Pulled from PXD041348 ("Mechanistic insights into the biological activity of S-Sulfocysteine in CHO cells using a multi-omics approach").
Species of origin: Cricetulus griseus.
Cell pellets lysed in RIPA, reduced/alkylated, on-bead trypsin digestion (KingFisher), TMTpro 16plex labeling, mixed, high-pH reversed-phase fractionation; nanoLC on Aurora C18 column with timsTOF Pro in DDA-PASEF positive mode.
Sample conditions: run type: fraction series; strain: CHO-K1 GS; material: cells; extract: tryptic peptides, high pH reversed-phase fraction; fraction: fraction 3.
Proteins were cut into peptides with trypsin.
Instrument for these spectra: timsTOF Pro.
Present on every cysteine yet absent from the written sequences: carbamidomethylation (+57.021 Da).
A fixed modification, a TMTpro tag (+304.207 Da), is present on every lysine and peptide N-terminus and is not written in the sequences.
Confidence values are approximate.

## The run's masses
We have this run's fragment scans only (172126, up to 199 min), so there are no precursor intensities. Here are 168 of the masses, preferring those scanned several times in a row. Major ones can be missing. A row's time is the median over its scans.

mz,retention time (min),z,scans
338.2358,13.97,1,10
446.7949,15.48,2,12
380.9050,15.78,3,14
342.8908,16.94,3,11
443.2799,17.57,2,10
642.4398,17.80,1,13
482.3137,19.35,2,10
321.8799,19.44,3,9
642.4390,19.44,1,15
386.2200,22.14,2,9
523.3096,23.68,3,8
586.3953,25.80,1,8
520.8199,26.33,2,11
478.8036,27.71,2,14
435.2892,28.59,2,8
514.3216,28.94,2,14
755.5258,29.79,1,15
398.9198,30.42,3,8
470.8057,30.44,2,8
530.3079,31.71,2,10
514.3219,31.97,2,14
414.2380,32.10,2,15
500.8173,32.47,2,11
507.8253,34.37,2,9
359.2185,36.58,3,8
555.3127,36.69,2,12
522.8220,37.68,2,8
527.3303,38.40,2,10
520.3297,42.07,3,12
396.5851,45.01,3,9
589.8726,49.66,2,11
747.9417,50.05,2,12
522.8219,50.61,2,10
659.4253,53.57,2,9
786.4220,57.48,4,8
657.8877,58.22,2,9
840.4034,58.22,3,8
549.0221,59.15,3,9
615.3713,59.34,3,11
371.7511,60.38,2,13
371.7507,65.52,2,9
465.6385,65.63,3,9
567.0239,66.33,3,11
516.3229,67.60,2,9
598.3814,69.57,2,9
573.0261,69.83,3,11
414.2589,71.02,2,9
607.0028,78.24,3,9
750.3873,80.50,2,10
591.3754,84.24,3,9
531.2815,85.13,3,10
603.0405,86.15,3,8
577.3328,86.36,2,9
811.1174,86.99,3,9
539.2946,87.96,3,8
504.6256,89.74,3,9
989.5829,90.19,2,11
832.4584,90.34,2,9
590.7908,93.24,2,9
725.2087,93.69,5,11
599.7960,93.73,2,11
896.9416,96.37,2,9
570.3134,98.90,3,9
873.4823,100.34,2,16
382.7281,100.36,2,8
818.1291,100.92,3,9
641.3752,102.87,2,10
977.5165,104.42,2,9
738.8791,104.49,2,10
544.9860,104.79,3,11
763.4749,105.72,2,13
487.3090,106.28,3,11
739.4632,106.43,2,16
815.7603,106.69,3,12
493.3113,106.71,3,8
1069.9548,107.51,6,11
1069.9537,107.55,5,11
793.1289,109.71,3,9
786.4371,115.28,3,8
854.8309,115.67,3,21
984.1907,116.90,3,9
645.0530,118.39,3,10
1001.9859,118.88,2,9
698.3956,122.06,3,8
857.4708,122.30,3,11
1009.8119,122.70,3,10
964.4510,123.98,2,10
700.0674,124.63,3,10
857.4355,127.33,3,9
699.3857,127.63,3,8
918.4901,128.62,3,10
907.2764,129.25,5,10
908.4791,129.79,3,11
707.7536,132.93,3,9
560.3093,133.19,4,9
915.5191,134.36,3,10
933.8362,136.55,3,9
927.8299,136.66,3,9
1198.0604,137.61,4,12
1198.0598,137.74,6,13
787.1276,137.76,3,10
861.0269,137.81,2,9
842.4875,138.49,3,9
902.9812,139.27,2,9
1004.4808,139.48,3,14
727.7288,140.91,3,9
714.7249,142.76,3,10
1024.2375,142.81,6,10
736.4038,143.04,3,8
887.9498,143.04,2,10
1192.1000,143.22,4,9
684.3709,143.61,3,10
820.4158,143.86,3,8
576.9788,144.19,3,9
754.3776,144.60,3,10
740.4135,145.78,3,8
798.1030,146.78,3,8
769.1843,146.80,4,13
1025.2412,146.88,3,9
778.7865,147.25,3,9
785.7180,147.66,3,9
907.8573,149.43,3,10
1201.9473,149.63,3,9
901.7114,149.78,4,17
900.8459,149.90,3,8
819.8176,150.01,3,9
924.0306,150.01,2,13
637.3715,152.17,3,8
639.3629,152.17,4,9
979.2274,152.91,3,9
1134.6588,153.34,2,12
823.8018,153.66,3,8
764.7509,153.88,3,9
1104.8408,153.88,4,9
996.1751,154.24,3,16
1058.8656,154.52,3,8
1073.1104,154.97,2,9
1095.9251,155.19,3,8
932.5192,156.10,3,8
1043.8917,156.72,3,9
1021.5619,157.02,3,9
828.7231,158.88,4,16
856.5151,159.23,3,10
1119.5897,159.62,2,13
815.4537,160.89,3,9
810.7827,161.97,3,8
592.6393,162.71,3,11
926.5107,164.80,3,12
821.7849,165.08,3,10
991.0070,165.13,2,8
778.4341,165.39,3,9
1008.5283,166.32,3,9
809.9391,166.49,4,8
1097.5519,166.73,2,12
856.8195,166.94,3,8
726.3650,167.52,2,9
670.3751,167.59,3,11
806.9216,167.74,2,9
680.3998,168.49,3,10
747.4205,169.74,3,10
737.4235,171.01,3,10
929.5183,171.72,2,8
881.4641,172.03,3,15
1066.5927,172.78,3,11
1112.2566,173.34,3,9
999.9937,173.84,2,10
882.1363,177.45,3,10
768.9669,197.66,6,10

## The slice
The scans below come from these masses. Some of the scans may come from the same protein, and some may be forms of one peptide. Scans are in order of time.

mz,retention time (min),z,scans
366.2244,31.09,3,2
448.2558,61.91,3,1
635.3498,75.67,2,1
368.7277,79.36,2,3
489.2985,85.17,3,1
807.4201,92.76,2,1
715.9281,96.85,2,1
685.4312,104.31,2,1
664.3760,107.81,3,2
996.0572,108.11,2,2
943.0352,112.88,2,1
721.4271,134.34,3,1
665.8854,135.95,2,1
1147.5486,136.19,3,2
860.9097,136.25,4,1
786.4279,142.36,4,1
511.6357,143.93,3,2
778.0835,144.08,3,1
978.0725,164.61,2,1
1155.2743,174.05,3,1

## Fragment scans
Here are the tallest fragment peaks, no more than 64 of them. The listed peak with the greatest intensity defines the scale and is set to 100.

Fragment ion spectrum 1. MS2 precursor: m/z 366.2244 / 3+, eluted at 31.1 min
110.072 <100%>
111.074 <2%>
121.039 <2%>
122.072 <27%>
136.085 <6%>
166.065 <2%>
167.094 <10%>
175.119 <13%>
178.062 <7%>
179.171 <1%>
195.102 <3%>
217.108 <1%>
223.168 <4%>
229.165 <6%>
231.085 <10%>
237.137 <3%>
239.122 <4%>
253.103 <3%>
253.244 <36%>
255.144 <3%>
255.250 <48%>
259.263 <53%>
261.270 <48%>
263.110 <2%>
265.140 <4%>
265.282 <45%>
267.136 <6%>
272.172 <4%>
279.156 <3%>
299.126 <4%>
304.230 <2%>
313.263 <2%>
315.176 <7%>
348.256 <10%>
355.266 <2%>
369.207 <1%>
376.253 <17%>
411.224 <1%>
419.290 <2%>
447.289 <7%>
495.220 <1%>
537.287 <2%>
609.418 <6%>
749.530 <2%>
Call: AALAGHPR (firm)
Source protein: Platelet-activating factor acetylhydrolase IB subunit alpha1 (Pafah1b3, A0A9J7GHW1)
Labelled peaks: 110.072: imm H, 376.253: b1, 175.119: y1, 348.256: a1, 447.289: b2, 272.172: y2, 255.144: y2-17, 537.287: y5, 419.290: a2, 111.074: imm H isotope

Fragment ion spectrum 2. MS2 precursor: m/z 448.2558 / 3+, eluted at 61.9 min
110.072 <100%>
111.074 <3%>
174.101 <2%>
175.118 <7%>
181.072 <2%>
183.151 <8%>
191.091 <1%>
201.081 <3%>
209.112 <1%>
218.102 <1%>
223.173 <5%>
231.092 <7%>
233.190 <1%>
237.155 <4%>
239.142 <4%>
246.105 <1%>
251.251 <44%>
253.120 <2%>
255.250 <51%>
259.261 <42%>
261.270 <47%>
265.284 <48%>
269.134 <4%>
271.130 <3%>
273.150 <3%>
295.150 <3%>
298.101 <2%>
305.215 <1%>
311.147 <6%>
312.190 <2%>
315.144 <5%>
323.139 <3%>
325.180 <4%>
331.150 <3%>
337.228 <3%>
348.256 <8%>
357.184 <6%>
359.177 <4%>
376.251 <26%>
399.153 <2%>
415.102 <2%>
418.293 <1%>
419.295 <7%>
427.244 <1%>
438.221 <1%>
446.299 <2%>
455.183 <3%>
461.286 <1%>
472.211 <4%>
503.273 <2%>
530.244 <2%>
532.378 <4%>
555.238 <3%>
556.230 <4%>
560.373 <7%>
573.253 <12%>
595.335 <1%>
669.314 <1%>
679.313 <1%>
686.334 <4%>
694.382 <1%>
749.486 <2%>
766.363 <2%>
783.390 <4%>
Call: AALPITCHR (firm)
Source protein: Dedicator of cytokinesis 7 (Dock7, A0A8C2MF64)
Labelled peaks: 110.072: imm H, 376.251: b1, 573.253: y4, 348.256: a1, 175.118: y1, 419.295: a2, 560.373: b3, 472.211: y3, 783.390: y6, 556.230: y4-17, 686.334: y5, 532.378: a3, 295.150: y2-17, 455.183: y3-17, 555.238: y4-18, 111.074: imm H isotope, 766.363: y6-17, 312.190: internal PIT, 669.314: y5-17, 305.215: cleaved tag

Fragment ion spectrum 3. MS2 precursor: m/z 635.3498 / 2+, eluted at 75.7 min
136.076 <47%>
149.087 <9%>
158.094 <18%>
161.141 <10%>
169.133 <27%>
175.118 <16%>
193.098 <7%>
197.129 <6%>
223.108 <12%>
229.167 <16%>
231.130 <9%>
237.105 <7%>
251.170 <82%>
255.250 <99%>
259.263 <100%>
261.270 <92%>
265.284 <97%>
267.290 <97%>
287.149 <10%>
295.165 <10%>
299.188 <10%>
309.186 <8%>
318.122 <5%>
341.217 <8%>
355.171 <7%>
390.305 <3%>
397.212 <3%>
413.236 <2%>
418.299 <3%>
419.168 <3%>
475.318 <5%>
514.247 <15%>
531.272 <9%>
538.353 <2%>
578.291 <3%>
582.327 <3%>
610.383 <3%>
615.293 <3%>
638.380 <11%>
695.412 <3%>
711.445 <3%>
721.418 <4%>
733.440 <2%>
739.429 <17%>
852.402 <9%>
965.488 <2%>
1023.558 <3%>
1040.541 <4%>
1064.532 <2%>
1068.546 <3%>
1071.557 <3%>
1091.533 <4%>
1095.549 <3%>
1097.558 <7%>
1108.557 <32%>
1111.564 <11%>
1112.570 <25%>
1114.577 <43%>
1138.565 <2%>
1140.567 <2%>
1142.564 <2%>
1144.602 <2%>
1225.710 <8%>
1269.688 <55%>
Call: LGYTPVCR (good)
Source protein: Platelet-activating factor acetylhydrolase IB subunit alpha1 (Pafah1b3, A0A9J7GHW1)
Labelled peaks: 1269.688: precursor, 136.076: imm Y, 158.094: y1-17, 739.429: b4, 175.118: y1, 514.247: y4-17, 638.380: b3, 852.402: y7, 531.272: y4, 318.122: y2-17, 475.318: b2, 721.418: b4-18, 390.305: a1, 615.293: y5-17, 610.383: a3, 418.299: b1

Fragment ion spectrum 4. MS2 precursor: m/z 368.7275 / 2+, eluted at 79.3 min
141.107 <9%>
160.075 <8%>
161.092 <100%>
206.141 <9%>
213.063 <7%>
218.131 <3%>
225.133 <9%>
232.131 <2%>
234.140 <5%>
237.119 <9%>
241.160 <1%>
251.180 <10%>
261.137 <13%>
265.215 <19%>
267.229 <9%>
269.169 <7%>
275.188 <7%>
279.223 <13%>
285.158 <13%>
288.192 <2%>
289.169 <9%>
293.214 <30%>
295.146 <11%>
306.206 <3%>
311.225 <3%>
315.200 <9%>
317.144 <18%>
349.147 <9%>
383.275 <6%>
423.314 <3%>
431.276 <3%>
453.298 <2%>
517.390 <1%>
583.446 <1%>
Call: unknown

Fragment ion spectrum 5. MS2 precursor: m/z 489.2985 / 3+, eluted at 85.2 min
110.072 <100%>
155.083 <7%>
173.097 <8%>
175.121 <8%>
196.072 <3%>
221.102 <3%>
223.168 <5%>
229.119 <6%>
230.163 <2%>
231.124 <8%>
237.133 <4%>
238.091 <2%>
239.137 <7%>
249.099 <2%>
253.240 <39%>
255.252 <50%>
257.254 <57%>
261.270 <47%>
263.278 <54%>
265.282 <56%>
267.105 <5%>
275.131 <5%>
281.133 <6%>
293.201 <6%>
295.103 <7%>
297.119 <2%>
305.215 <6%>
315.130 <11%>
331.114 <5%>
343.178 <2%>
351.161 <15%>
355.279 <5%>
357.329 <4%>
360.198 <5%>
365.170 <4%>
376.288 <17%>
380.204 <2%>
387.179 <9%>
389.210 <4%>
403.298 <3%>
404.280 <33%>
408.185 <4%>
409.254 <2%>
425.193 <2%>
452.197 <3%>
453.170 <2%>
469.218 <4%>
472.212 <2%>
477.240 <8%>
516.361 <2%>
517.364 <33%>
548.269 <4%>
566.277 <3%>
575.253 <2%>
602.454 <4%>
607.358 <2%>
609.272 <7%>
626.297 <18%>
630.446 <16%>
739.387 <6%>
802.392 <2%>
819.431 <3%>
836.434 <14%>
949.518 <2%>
Call: VLIPIHEANR (firm)
Source protein: Dedicator of cytokinesis 7 (Dock7, A0A8C2MF64)
Labelled peaks: 110.072: imm H, 517.364: b2, 404.280: b1, 626.297: y5, 376.288: a1, 630.446: b3, 836.434: y7, 315.130: internal EAN, 477.240: internal PIHE, 175.121: y1, 609.272: y5-17, 305.215: cleaved tag, 739.387: y6, 360.198: y3, 602.454: a3, 472.212: y4-17, 949.518: y8, 297.119: internal EAN-18

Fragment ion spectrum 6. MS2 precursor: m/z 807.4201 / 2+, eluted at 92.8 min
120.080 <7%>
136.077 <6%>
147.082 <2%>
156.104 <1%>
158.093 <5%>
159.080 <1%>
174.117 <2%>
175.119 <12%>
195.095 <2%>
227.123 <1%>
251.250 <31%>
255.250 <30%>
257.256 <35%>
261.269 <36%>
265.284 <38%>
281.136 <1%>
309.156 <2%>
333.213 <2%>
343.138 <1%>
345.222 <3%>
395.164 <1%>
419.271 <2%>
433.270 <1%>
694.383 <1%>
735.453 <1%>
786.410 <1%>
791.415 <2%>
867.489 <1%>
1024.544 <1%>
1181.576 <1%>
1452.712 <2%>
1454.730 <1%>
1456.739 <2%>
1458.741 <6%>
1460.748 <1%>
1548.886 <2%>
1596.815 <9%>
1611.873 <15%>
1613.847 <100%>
Call: QNFEIGNNFAR (good)
Source protein: Dedicator of cytokinesis 7 (Dock7, A0A8C2MF64)
Labelled peaks: 175.119: y1, 120.080: imm F, 158.093: y1-17, 791.415: y7, 694.383: b3, 1181.576: y10, 433.270: b1

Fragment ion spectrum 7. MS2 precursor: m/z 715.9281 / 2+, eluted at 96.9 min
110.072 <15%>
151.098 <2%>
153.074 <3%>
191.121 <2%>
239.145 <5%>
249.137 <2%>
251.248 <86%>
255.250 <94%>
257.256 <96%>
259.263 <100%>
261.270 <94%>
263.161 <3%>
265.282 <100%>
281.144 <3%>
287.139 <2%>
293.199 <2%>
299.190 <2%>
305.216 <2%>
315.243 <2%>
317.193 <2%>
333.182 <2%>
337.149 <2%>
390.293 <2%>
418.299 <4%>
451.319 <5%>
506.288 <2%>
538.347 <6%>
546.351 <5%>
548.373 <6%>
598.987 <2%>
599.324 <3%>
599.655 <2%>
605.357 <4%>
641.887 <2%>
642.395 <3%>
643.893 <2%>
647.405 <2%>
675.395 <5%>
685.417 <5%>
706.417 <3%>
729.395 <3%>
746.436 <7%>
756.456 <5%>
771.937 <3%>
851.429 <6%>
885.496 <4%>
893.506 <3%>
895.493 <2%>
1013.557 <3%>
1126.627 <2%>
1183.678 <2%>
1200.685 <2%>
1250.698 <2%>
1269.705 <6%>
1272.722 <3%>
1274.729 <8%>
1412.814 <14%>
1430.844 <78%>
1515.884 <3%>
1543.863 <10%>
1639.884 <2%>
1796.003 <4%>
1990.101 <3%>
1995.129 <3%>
Call: LQEAFSK (good)
Source protein: Dedicator of cytokinesis 7 (Dock7, A0A8C2MF64)
Labelled peaks: 1430.844: precursor, 746.436: b4, 538.347: y2, 675.395: b3, 756.456: y4, 451.319: y1, 546.351: b2, 685.417: y3, 885.496: y5, 418.299: b1, 1013.557: y6, 893.506: b5, 305.216: cleaved tag, 647.405: a3

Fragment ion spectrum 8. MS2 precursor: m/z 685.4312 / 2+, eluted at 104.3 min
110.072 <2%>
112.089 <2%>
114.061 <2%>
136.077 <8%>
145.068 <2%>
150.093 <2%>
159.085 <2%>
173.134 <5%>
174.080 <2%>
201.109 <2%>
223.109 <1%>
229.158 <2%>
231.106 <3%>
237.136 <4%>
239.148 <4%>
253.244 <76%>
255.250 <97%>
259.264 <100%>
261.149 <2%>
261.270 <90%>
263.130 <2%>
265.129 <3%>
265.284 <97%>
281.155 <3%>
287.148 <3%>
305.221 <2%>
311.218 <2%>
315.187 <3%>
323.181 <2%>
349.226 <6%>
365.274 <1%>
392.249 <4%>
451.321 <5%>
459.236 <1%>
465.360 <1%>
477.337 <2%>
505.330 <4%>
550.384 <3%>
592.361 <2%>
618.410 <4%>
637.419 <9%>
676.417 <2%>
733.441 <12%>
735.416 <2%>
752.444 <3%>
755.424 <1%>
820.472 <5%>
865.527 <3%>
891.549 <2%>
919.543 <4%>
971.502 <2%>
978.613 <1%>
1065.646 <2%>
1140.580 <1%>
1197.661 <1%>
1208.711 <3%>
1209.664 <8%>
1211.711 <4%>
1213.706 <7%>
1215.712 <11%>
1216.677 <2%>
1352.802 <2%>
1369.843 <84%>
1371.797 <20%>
Call: SLLDSVK (good)
Source protein: Focal adhesion kinase 1 (Ptk2, A0A9J7K5K0)
Labelled peaks: 1369.843: precursor, 733.441: b4, 637.419: y3, 820.472: b5, 451.321: y1, 505.330: b2, 919.543: b6, 618.410: b3, 392.249: b1, 752.444: y4, 865.527: y5, 550.384: y2, 477.337: a2, 735.416: y4-17, 676.417: precursor-18(2+), 891.549: a6, 978.613: y6
Looks chimeric with: SLSYSEILR/2 at m/z 686.39, with 592.361: b3, 755.424: b4, 971.502: b6, 1197.661: b8

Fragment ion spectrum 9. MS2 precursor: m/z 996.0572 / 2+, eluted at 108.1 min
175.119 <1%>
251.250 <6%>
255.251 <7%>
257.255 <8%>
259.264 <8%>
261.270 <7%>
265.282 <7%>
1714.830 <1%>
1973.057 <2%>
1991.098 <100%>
Call: SSISALNSSQLEPVVR (tentative)
Source protein: Dedicator of cytokinesis 7 (Dock7, A0A8C2MF64), if the peptide is right
Labelled peaks: 1991.098: precursor, 175.119: y1

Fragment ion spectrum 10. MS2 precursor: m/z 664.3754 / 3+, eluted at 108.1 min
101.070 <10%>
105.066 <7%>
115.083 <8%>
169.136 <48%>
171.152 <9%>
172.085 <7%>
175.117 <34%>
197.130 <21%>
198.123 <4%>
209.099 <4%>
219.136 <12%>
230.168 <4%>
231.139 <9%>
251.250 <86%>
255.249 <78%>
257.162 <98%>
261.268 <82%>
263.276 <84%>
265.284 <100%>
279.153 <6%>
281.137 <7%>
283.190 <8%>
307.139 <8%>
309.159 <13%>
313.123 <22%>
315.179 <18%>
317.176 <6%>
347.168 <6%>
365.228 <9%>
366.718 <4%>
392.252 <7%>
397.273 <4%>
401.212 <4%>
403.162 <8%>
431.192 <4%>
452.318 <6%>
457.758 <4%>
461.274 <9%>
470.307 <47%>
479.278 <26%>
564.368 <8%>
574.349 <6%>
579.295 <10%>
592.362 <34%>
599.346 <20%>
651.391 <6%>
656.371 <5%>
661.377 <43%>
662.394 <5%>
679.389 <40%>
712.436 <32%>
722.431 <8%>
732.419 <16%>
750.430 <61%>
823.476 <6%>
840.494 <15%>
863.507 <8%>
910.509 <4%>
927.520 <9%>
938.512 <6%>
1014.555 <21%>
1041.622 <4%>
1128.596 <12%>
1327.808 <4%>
Call: SSISALNSSQLEPVVR (firm)
Source protein: Dedicator of cytokinesis 7 (Dock7, A0A8C2MF64)
Labelled peaks: 257.162: y2-17, 750.430: b5, 470.307: y4, 661.377: b4-18, 679.389: b4, 592.362: b3, 175.117: y1, 712.436: y6, 479.278: b2, 197.130: internal PV, 1014.555: y9, 599.346: y5, 732.419: b5-18, 840.494: y7, 1128.596: y10, 101.070: imm Q, 461.274: b2-18, 927.520: y8, 564.368: a3, 722.431: a5, 863.507: b6, 392.252: b1, 574.349: b3-18, 823.476: y7-17, 910.509: y8-17

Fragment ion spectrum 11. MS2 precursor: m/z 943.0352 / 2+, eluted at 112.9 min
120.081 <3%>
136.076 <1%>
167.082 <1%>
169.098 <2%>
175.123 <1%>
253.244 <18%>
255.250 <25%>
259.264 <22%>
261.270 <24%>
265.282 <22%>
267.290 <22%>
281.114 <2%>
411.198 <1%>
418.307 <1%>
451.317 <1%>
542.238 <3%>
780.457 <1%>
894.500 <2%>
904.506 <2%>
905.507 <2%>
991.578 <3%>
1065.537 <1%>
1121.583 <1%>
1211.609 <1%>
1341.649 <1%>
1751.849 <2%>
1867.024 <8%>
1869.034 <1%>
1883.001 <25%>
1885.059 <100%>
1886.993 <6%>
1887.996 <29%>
Call: LGTGFNPNTLDK (good)
Source protein: Dedicator of cytokinesis 7 (Dock7, A0A8C2MF64)
Labelled peaks: 1885.059: precursor, 120.081: imm F, 991.578: y6, 894.500: b6, 451.317: y1, 780.457: b5

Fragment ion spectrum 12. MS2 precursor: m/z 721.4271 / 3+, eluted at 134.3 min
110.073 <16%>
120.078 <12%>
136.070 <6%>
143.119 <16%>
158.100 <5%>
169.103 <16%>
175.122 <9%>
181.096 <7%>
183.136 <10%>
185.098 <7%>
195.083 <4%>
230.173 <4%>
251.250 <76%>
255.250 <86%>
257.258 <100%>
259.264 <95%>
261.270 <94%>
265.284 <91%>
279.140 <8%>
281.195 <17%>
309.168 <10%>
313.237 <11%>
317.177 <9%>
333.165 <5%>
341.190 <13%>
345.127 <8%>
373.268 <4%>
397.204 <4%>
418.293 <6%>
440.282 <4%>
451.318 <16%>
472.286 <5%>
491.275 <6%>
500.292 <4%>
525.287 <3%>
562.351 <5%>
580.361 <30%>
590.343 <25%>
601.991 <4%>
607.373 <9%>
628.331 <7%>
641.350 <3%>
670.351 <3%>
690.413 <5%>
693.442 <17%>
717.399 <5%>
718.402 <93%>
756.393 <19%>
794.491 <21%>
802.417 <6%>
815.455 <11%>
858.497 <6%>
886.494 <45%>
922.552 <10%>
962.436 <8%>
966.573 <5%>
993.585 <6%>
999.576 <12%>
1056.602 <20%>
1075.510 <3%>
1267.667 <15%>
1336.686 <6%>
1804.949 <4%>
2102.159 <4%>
Call: LGDQPAIGLAQTLEK (firm)
Source protein: 5-taurinomethyluridine-[tRNA] synthase subunit MTO1, mitochondrial (Mto1, A0A9J7JFE2)
Labelled peaks: 718.402: b4, 886.494: b6, 580.361: y2, 590.343: b3, 794.491: y4, 1056.602: b8, 693.442: y3, 451.318: y1, 999.576: b7, 815.455: b5, 922.552: y5, 993.585: y6, 418.293: b1, 858.497: a6, 562.351: a3

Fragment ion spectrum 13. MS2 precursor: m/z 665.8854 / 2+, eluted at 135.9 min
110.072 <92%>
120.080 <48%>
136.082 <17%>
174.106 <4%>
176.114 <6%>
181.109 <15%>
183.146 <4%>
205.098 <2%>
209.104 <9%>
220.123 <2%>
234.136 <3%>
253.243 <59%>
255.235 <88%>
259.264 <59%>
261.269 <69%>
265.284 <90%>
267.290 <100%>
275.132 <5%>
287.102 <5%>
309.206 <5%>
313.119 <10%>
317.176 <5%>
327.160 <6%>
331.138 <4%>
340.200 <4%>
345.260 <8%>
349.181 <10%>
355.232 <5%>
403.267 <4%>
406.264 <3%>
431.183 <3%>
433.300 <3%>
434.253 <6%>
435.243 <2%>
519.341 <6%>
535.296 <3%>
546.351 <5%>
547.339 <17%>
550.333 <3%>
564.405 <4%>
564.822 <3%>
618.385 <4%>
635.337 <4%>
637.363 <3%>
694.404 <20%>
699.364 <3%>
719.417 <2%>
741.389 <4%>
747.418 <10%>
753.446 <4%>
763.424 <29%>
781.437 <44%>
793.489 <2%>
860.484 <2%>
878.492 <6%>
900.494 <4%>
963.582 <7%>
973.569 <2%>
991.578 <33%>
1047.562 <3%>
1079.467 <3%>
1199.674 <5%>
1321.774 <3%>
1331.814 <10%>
Call: ELFSPLHAL (firm)
Source protein: Platelet-activating factor acetylhydrolase IB subunit alpha1 (Pafah1b3, A0A9J7GHW1)
Labelled peaks: 110.072: imm H, 120.080: imm F, 781.437: b4, 991.578: b6, 763.424: b4-18, 694.404: b3, 547.339: b2, 963.582: a6, 878.492: b5, 434.253: b1, 519.341: a2, 1199.674: b8, 753.446: a4, 340.200: y3, 550.333: y5, 406.264: a1, 637.363: y6, 564.822: b7(2+), 973.569: b6-18, 860.484: b5-18

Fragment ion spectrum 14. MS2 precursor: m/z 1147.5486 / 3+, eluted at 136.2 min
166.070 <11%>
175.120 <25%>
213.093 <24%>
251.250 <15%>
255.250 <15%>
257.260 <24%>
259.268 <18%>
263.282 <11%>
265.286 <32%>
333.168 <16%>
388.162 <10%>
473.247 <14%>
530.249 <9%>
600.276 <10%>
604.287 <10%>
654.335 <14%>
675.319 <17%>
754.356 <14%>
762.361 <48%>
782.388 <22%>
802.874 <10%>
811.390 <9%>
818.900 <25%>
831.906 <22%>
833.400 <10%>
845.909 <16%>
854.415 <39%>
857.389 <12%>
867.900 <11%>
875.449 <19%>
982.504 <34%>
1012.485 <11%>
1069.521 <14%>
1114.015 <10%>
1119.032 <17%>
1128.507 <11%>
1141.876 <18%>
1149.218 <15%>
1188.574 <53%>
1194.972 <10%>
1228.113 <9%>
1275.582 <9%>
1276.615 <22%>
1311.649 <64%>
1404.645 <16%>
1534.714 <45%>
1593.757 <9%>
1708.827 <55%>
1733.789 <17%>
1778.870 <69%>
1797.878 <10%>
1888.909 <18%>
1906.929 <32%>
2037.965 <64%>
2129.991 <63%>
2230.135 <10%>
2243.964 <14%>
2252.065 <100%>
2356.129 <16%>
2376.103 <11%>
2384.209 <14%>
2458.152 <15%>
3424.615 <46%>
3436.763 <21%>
Call: SMMQSLSQNPDLAAQMQSPDTLSAMSNPR (firm)
Source protein: Ubiquilin-1 (I79_020705, G3IAS6)
Labelled peaks: 1778.870: b14, 1311.649: b9, 2037.965: b16, 2129.991: y20, 1188.574: y11, 762.361: y7, 1534.714: y14, 982.504: b6, 1906.929: b15, 175.120: y1, 782.388: b4, 875.449: y8, 1141.876: precursor-17(3+), 1888.909: b15-18, 1733.789: y16, 675.319: y6, 473.247: y4, 1069.521: b7, 654.335: b3, 1114.015: y21-17(2+), 604.287: y5, 388.162: internal QMQ, 1275.582: y12

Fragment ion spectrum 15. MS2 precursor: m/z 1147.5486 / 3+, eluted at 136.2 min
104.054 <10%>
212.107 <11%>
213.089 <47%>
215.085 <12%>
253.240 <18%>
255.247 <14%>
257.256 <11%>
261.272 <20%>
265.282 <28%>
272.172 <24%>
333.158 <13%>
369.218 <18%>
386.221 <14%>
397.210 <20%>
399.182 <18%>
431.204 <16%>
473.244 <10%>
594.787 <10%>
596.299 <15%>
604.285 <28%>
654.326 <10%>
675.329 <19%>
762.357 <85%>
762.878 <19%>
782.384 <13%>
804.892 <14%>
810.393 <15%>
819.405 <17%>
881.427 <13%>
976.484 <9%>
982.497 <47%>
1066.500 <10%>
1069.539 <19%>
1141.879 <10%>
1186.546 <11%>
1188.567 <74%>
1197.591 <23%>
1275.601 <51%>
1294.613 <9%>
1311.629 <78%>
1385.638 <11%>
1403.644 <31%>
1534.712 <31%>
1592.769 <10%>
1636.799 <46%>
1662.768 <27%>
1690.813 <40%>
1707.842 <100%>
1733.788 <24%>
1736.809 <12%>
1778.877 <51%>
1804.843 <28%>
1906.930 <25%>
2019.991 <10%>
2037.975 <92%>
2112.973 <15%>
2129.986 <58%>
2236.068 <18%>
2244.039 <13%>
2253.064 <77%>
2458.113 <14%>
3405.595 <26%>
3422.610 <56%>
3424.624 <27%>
The same precursor as scan 14 and at about the same time. Shared peaks include scan 14's y5, y6, y7, y11, y12, y14, y16 and y20.
Call: SMMQSLSQNPDLAAQMQSPDTLSAMSNPR (firm)
Source protein: Ubiquilin-1 (I79_020705, G3IAS6)
Labelled peaks: 1707.842: b13, 2037.975: b16, 762.357: y7, 1311.629: b9, 2253.064: b18, 1188.567: y11, 2129.986: y20, 1778.877: b14, 1275.601: y12, 982.497: b6, 213.089: internal PD, 1636.799: b12, 1690.813: b13-17, 1403.644: y13, 1534.712: y14, 1804.843: y17, 604.285: y5, 1662.768: y15, 1906.930: b15, 272.172: y2, 1733.788: y16, 1197.591: b8, 397.210: internal PDLA, 675.329: y6, 1069.539: b7, 2236.068: b18-17, 2112.973: y20-17, 596.299: internal PDLAAQ, 386.221: y3, 2244.039: y21, 782.384: b4, 1186.546: y22(2+), 1385.638: y13-18, 473.244: y4, 1141.879: precursor-17(3+), 104.054: imm M, 2019.991: b16-18, 594.787: y11(2+), 654.326: b3, 1294.613: b9-17, 976.484: y9

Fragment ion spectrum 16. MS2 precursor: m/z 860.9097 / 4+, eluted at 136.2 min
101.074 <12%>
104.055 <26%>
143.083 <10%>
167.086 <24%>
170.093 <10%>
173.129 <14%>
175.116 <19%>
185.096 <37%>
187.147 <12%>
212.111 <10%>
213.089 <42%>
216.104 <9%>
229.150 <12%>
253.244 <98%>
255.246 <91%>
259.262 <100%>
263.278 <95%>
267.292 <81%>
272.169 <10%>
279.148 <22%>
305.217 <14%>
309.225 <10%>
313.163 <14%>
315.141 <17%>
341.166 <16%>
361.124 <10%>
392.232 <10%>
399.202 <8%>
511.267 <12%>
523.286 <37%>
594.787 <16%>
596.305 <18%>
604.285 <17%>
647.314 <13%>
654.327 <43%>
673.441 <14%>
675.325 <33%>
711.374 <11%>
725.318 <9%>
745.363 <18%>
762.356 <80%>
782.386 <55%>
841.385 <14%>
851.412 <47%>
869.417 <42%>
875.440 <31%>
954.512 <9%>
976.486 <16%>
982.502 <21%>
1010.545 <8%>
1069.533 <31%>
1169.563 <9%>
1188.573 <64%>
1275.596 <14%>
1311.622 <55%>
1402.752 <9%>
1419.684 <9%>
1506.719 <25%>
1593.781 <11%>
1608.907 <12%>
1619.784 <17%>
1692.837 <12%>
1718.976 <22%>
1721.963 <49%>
Same neutral mass as scan 14, at another charge and at about the same time. Shared peaks include scan 14's b7, y1, y5, y6, y7, y8, y11 and y12.
Call: SMMQSLSQNPDLAAQMQSPDTLSAMSNPR (firm)
Source protein: Ubiquilin-1 (I79_020705, G3IAS6)
Labelled peaks: 762.356: y7, 1188.573: y11, 782.386: b4, 851.412: b5-18, 654.327: b3, 869.417: b5, 213.089: internal PD, 185.096: y3-17(2+), 523.286: b2, 675.325: y6, 875.440: y8, 1069.533: b7, 104.055: imm M, 982.502: b6, 175.116: y1, 596.305: internal PDLAAQ, 604.285: y5, 1619.784: b12-17, 976.486: y9, 594.787: y11(2+), 1275.596: y12, 272.169: y2, 143.083: internal AA, 954.512: a6

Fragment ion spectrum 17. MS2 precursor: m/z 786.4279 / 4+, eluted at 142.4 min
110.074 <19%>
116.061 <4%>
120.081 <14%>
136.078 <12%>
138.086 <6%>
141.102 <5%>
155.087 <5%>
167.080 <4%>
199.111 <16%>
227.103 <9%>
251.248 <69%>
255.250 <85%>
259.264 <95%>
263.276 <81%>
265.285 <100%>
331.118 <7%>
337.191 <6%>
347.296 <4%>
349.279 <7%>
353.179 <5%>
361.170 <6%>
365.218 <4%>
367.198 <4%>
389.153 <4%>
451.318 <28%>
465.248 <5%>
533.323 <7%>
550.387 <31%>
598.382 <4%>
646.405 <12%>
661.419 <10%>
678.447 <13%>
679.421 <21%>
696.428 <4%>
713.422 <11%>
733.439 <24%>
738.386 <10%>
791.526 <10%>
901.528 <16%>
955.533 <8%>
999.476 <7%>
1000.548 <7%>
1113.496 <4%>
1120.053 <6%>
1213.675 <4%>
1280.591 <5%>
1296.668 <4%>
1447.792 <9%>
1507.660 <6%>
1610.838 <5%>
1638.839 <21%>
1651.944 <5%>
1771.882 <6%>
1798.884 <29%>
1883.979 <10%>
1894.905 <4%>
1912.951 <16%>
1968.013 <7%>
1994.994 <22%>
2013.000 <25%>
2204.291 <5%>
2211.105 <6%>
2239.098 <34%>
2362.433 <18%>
Call: IDISPAPENPHYCLTPELLQVK (firm)
Source protein: Dedicator of cytokinesis 7 (Dock7, A0A8C2MF64)
Labelled peaks: 2239.098: b17, 550.387: y2, 1798.884: b13, 451.318: y1, 2013.000: b15, 733.439: b4, 1994.994: b15-18, 1638.839: b12, 901.528: b6, 678.447: y3, 646.405: b3, 738.386: b11(2+), 791.526: y4, 661.419: y3-17, 533.323: b2, 2211.105: a17, 1120.053: b17(2+), 1610.838: a12, 353.179: internal SPAP

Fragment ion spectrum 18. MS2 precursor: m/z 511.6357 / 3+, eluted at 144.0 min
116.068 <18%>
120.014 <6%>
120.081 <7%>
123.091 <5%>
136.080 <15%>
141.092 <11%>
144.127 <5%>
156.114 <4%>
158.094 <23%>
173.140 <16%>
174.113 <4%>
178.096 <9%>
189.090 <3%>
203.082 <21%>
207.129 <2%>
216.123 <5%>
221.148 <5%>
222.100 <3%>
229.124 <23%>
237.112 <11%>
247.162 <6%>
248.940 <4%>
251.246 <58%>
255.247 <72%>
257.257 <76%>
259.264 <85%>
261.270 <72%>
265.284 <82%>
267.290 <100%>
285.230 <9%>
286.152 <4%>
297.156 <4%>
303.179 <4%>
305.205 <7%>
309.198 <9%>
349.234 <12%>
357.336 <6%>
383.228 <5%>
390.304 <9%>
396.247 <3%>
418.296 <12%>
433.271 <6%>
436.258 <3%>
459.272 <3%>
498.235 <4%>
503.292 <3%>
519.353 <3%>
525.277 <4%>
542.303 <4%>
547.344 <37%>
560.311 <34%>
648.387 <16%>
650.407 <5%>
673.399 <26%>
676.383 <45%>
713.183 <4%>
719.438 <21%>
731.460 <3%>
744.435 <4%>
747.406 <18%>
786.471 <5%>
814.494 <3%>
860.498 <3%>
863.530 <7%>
Call: LEEAILGSIGAR (firm)
Source protein: Dedicator of cytokinesis 7 (Dock7, A0A8C2MF64)
Labelled peaks: 676.383: b3, 547.344: b2, 560.311: y6, 673.399: y7, 158.094: y1-17, 747.406: b4, 648.387: a3, 418.296: b1, 390.304: a1, 786.471: y8, 303.179: y3, 286.152: y3-17, 542.303: y6-18, 860.498: b5, 503.292: y5, 519.353: a2

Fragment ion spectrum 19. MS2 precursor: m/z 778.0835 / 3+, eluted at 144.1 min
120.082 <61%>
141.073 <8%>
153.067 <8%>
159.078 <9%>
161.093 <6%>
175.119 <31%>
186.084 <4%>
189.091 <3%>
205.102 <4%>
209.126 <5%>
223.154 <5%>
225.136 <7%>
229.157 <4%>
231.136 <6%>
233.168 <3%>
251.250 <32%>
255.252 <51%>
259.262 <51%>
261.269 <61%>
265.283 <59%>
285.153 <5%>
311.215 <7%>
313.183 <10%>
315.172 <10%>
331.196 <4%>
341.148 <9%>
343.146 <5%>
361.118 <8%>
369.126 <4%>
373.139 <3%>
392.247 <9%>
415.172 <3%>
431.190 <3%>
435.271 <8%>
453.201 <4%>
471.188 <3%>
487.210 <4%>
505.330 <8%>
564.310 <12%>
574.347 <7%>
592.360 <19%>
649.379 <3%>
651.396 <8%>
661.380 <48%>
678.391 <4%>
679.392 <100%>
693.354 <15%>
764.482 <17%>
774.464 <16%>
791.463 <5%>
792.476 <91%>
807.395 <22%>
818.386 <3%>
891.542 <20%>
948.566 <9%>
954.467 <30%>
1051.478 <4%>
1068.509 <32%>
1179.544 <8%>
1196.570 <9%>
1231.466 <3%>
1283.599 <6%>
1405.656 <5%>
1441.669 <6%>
Call: SLSSLVGTSQNFNEEFLR (good)
Source protein: Dedicator of cytokinesis 7 (Dock7, A0A8C2MF64)
Labelled peaks: 679.392: b4, 792.476: b5, 120.082: imm F, 661.380: b4-18, 1068.509: y8, 175.119: y1, 954.467: y7, 807.395: y6, 891.542: b6, 592.360: b3, 764.482: a5, 774.464: b5-18, 693.354: y5, 564.310: y4, 948.566: b7, 159.078: internal GT, 1196.570: y9, 392.247: b1, 1179.544: y9-17, 651.396: a4, 435.271: y3, 505.330: b2, 574.347: b3-18, 1283.599: y10, 1441.669: y12, 1051.478: y8-17, 431.190: internal TSQN

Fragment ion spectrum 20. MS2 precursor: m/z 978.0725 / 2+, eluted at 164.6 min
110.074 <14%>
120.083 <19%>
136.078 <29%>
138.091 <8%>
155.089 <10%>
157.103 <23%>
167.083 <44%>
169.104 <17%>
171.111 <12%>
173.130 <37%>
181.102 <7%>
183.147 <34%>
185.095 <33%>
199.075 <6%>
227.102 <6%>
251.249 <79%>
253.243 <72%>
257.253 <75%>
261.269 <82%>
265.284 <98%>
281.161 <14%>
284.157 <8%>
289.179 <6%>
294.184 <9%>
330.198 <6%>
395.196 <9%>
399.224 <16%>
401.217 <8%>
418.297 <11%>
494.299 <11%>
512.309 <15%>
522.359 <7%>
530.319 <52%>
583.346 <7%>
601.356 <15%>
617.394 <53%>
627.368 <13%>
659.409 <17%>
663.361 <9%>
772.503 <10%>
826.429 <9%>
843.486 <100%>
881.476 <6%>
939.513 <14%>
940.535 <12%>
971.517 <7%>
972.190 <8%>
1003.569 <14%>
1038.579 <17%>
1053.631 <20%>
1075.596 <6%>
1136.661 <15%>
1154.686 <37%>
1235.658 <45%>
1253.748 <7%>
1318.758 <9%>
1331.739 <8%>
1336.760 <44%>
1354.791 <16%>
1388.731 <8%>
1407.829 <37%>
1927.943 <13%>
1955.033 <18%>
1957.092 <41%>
Call: IAGAPEPLTVTAPSLTI (firm)
Source protein: Focal adhesion kinase 1 (Ptk2, A0A9J7K5K0)
Labelled peaks: 843.486: b6, 617.394: b4, 530.319: y5, 1336.760: b11-18, 1154.686: b9, 1407.829: b12-18, 1053.631: b8, 1354.791: b11, 399.224: internal PSLT, 601.356: y6, 512.309: y5-18, 1136.661: b9-18, 940.535: b7, 418.297: b1, 395.196: internal APEP, 1253.748: b10, 583.346: y6-18

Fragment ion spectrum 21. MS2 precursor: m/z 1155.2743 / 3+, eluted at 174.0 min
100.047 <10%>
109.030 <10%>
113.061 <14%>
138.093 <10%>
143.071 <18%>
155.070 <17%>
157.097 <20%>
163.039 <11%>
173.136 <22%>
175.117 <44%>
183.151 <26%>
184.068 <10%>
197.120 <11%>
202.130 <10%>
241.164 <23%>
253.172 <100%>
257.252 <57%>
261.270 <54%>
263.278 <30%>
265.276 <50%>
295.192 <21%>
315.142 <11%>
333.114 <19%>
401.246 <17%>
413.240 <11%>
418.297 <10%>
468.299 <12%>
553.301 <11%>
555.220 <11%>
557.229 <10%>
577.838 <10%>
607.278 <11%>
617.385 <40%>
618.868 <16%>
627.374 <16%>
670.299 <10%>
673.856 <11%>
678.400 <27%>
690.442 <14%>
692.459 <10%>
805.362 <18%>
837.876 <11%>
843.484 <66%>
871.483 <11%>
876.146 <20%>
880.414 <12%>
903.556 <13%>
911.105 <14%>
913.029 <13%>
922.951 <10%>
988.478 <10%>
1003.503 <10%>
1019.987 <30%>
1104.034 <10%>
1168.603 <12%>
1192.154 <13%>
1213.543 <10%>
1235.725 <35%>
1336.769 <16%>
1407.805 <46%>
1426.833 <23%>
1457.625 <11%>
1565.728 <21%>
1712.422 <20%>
Relative to scan 20, this peptide measures about 1508.67 Da heavier. Recurring here: scan 20's b1, b4 and b6.
Call: IAGAPEPLTVTAPSLTIAENMADLIDGYCR (tentative)
Source protein: Focal adhesion kinase 1 (Ptk2, A0A9J7K5K0), if the peptide is right
Labelled peaks: 843.484: b6, 1407.805: b12-18, 175.117: y1, 617.385: b4, 1235.725: b10-18, 1019.987: y18(2+), 1336.769: b11-18, 607.278: y10(2+), 413.240: internal ADLI, 418.297: b1, 1213.543: y10

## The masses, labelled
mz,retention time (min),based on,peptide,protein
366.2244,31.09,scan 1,AALAGHPR,Pafah1b3
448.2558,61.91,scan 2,AALPITCHR,Dock7
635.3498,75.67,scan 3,LGYTPVCR,Pafah1b3
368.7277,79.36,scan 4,unknown,-
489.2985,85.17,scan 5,VLIPIHEANR,Dock7
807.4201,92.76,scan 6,QNFEIGNNFAR,Dock7
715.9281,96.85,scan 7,LQEAFSK,Dock7
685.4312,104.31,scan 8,SLLDSVK,Ptk2
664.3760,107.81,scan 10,SSISALNSSQLEPVVR,Dock7
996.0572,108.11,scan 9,SSISALNSSQLEPVVR (uncertain),"Dock7, if the peptide is right"
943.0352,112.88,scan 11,LGTGFNPNTLDK,Dock7
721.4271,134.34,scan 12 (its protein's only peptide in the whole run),LGDQPAIGLAQTLEK,Mto1 (rests on one peptide)
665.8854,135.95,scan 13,ELFSPLHAL,Pafah1b3
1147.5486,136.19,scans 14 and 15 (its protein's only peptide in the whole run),SMMQSLSQNPDLAAQMQSPDTLSAMSNPR,Ubiquilin-1 (G3IAS6) (rests on one peptide)
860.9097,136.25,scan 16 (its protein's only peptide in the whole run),SMMQSLSQNPDLAAQMQSPDTLSAMSNPR,Ubiquilin-1 (G3IAS6) (rests on one peptide)
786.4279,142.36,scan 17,IDISPAPENPHYCLTPELLQVK,Dock7
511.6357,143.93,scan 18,LEEAILGSIGAR,Dock7
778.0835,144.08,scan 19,SLSSLVGTSQNFNEEFLR,Dock7
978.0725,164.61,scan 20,IAGAPEPLTVTAPSLTI,Ptk2
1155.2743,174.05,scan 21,IAGAPEPLTVTAPSLTIAENMADLIDGYCR (uncertain),"Ptk2, if the peptide is right"

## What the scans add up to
- Scans 1, 3 and 13: 3 peptides of Platelet-activating factor acetylhydrolase IB subunit alpha1 (Pafah1b3, A0A9J7GHW1). These scans cover residues 105-113, 206-213 and 244-251 of its 276 residues.
- Scans 2, 5, 6, 7, 10, 11, 17, 18 and 19: 9 peptides of Dedicator of cytokinesis 7 (Dock7, A0A8C2MF64). These scans cover residues 134-145, 511-532, 772-787, 1395-1406, 1572-1582, 1590-1607, 1790-1799, 1811-1817 and 2109-2117 of its 2130 residues. Scan 9 may belong here too.
- Scans 8 and 20: 2 peptides of Focal adhesion kinase 1 (Ptk2, A0A9J7K5K0). These scans cover residues 254-260 and 364-380 of its 1099 residues. Scan 21 may belong here too.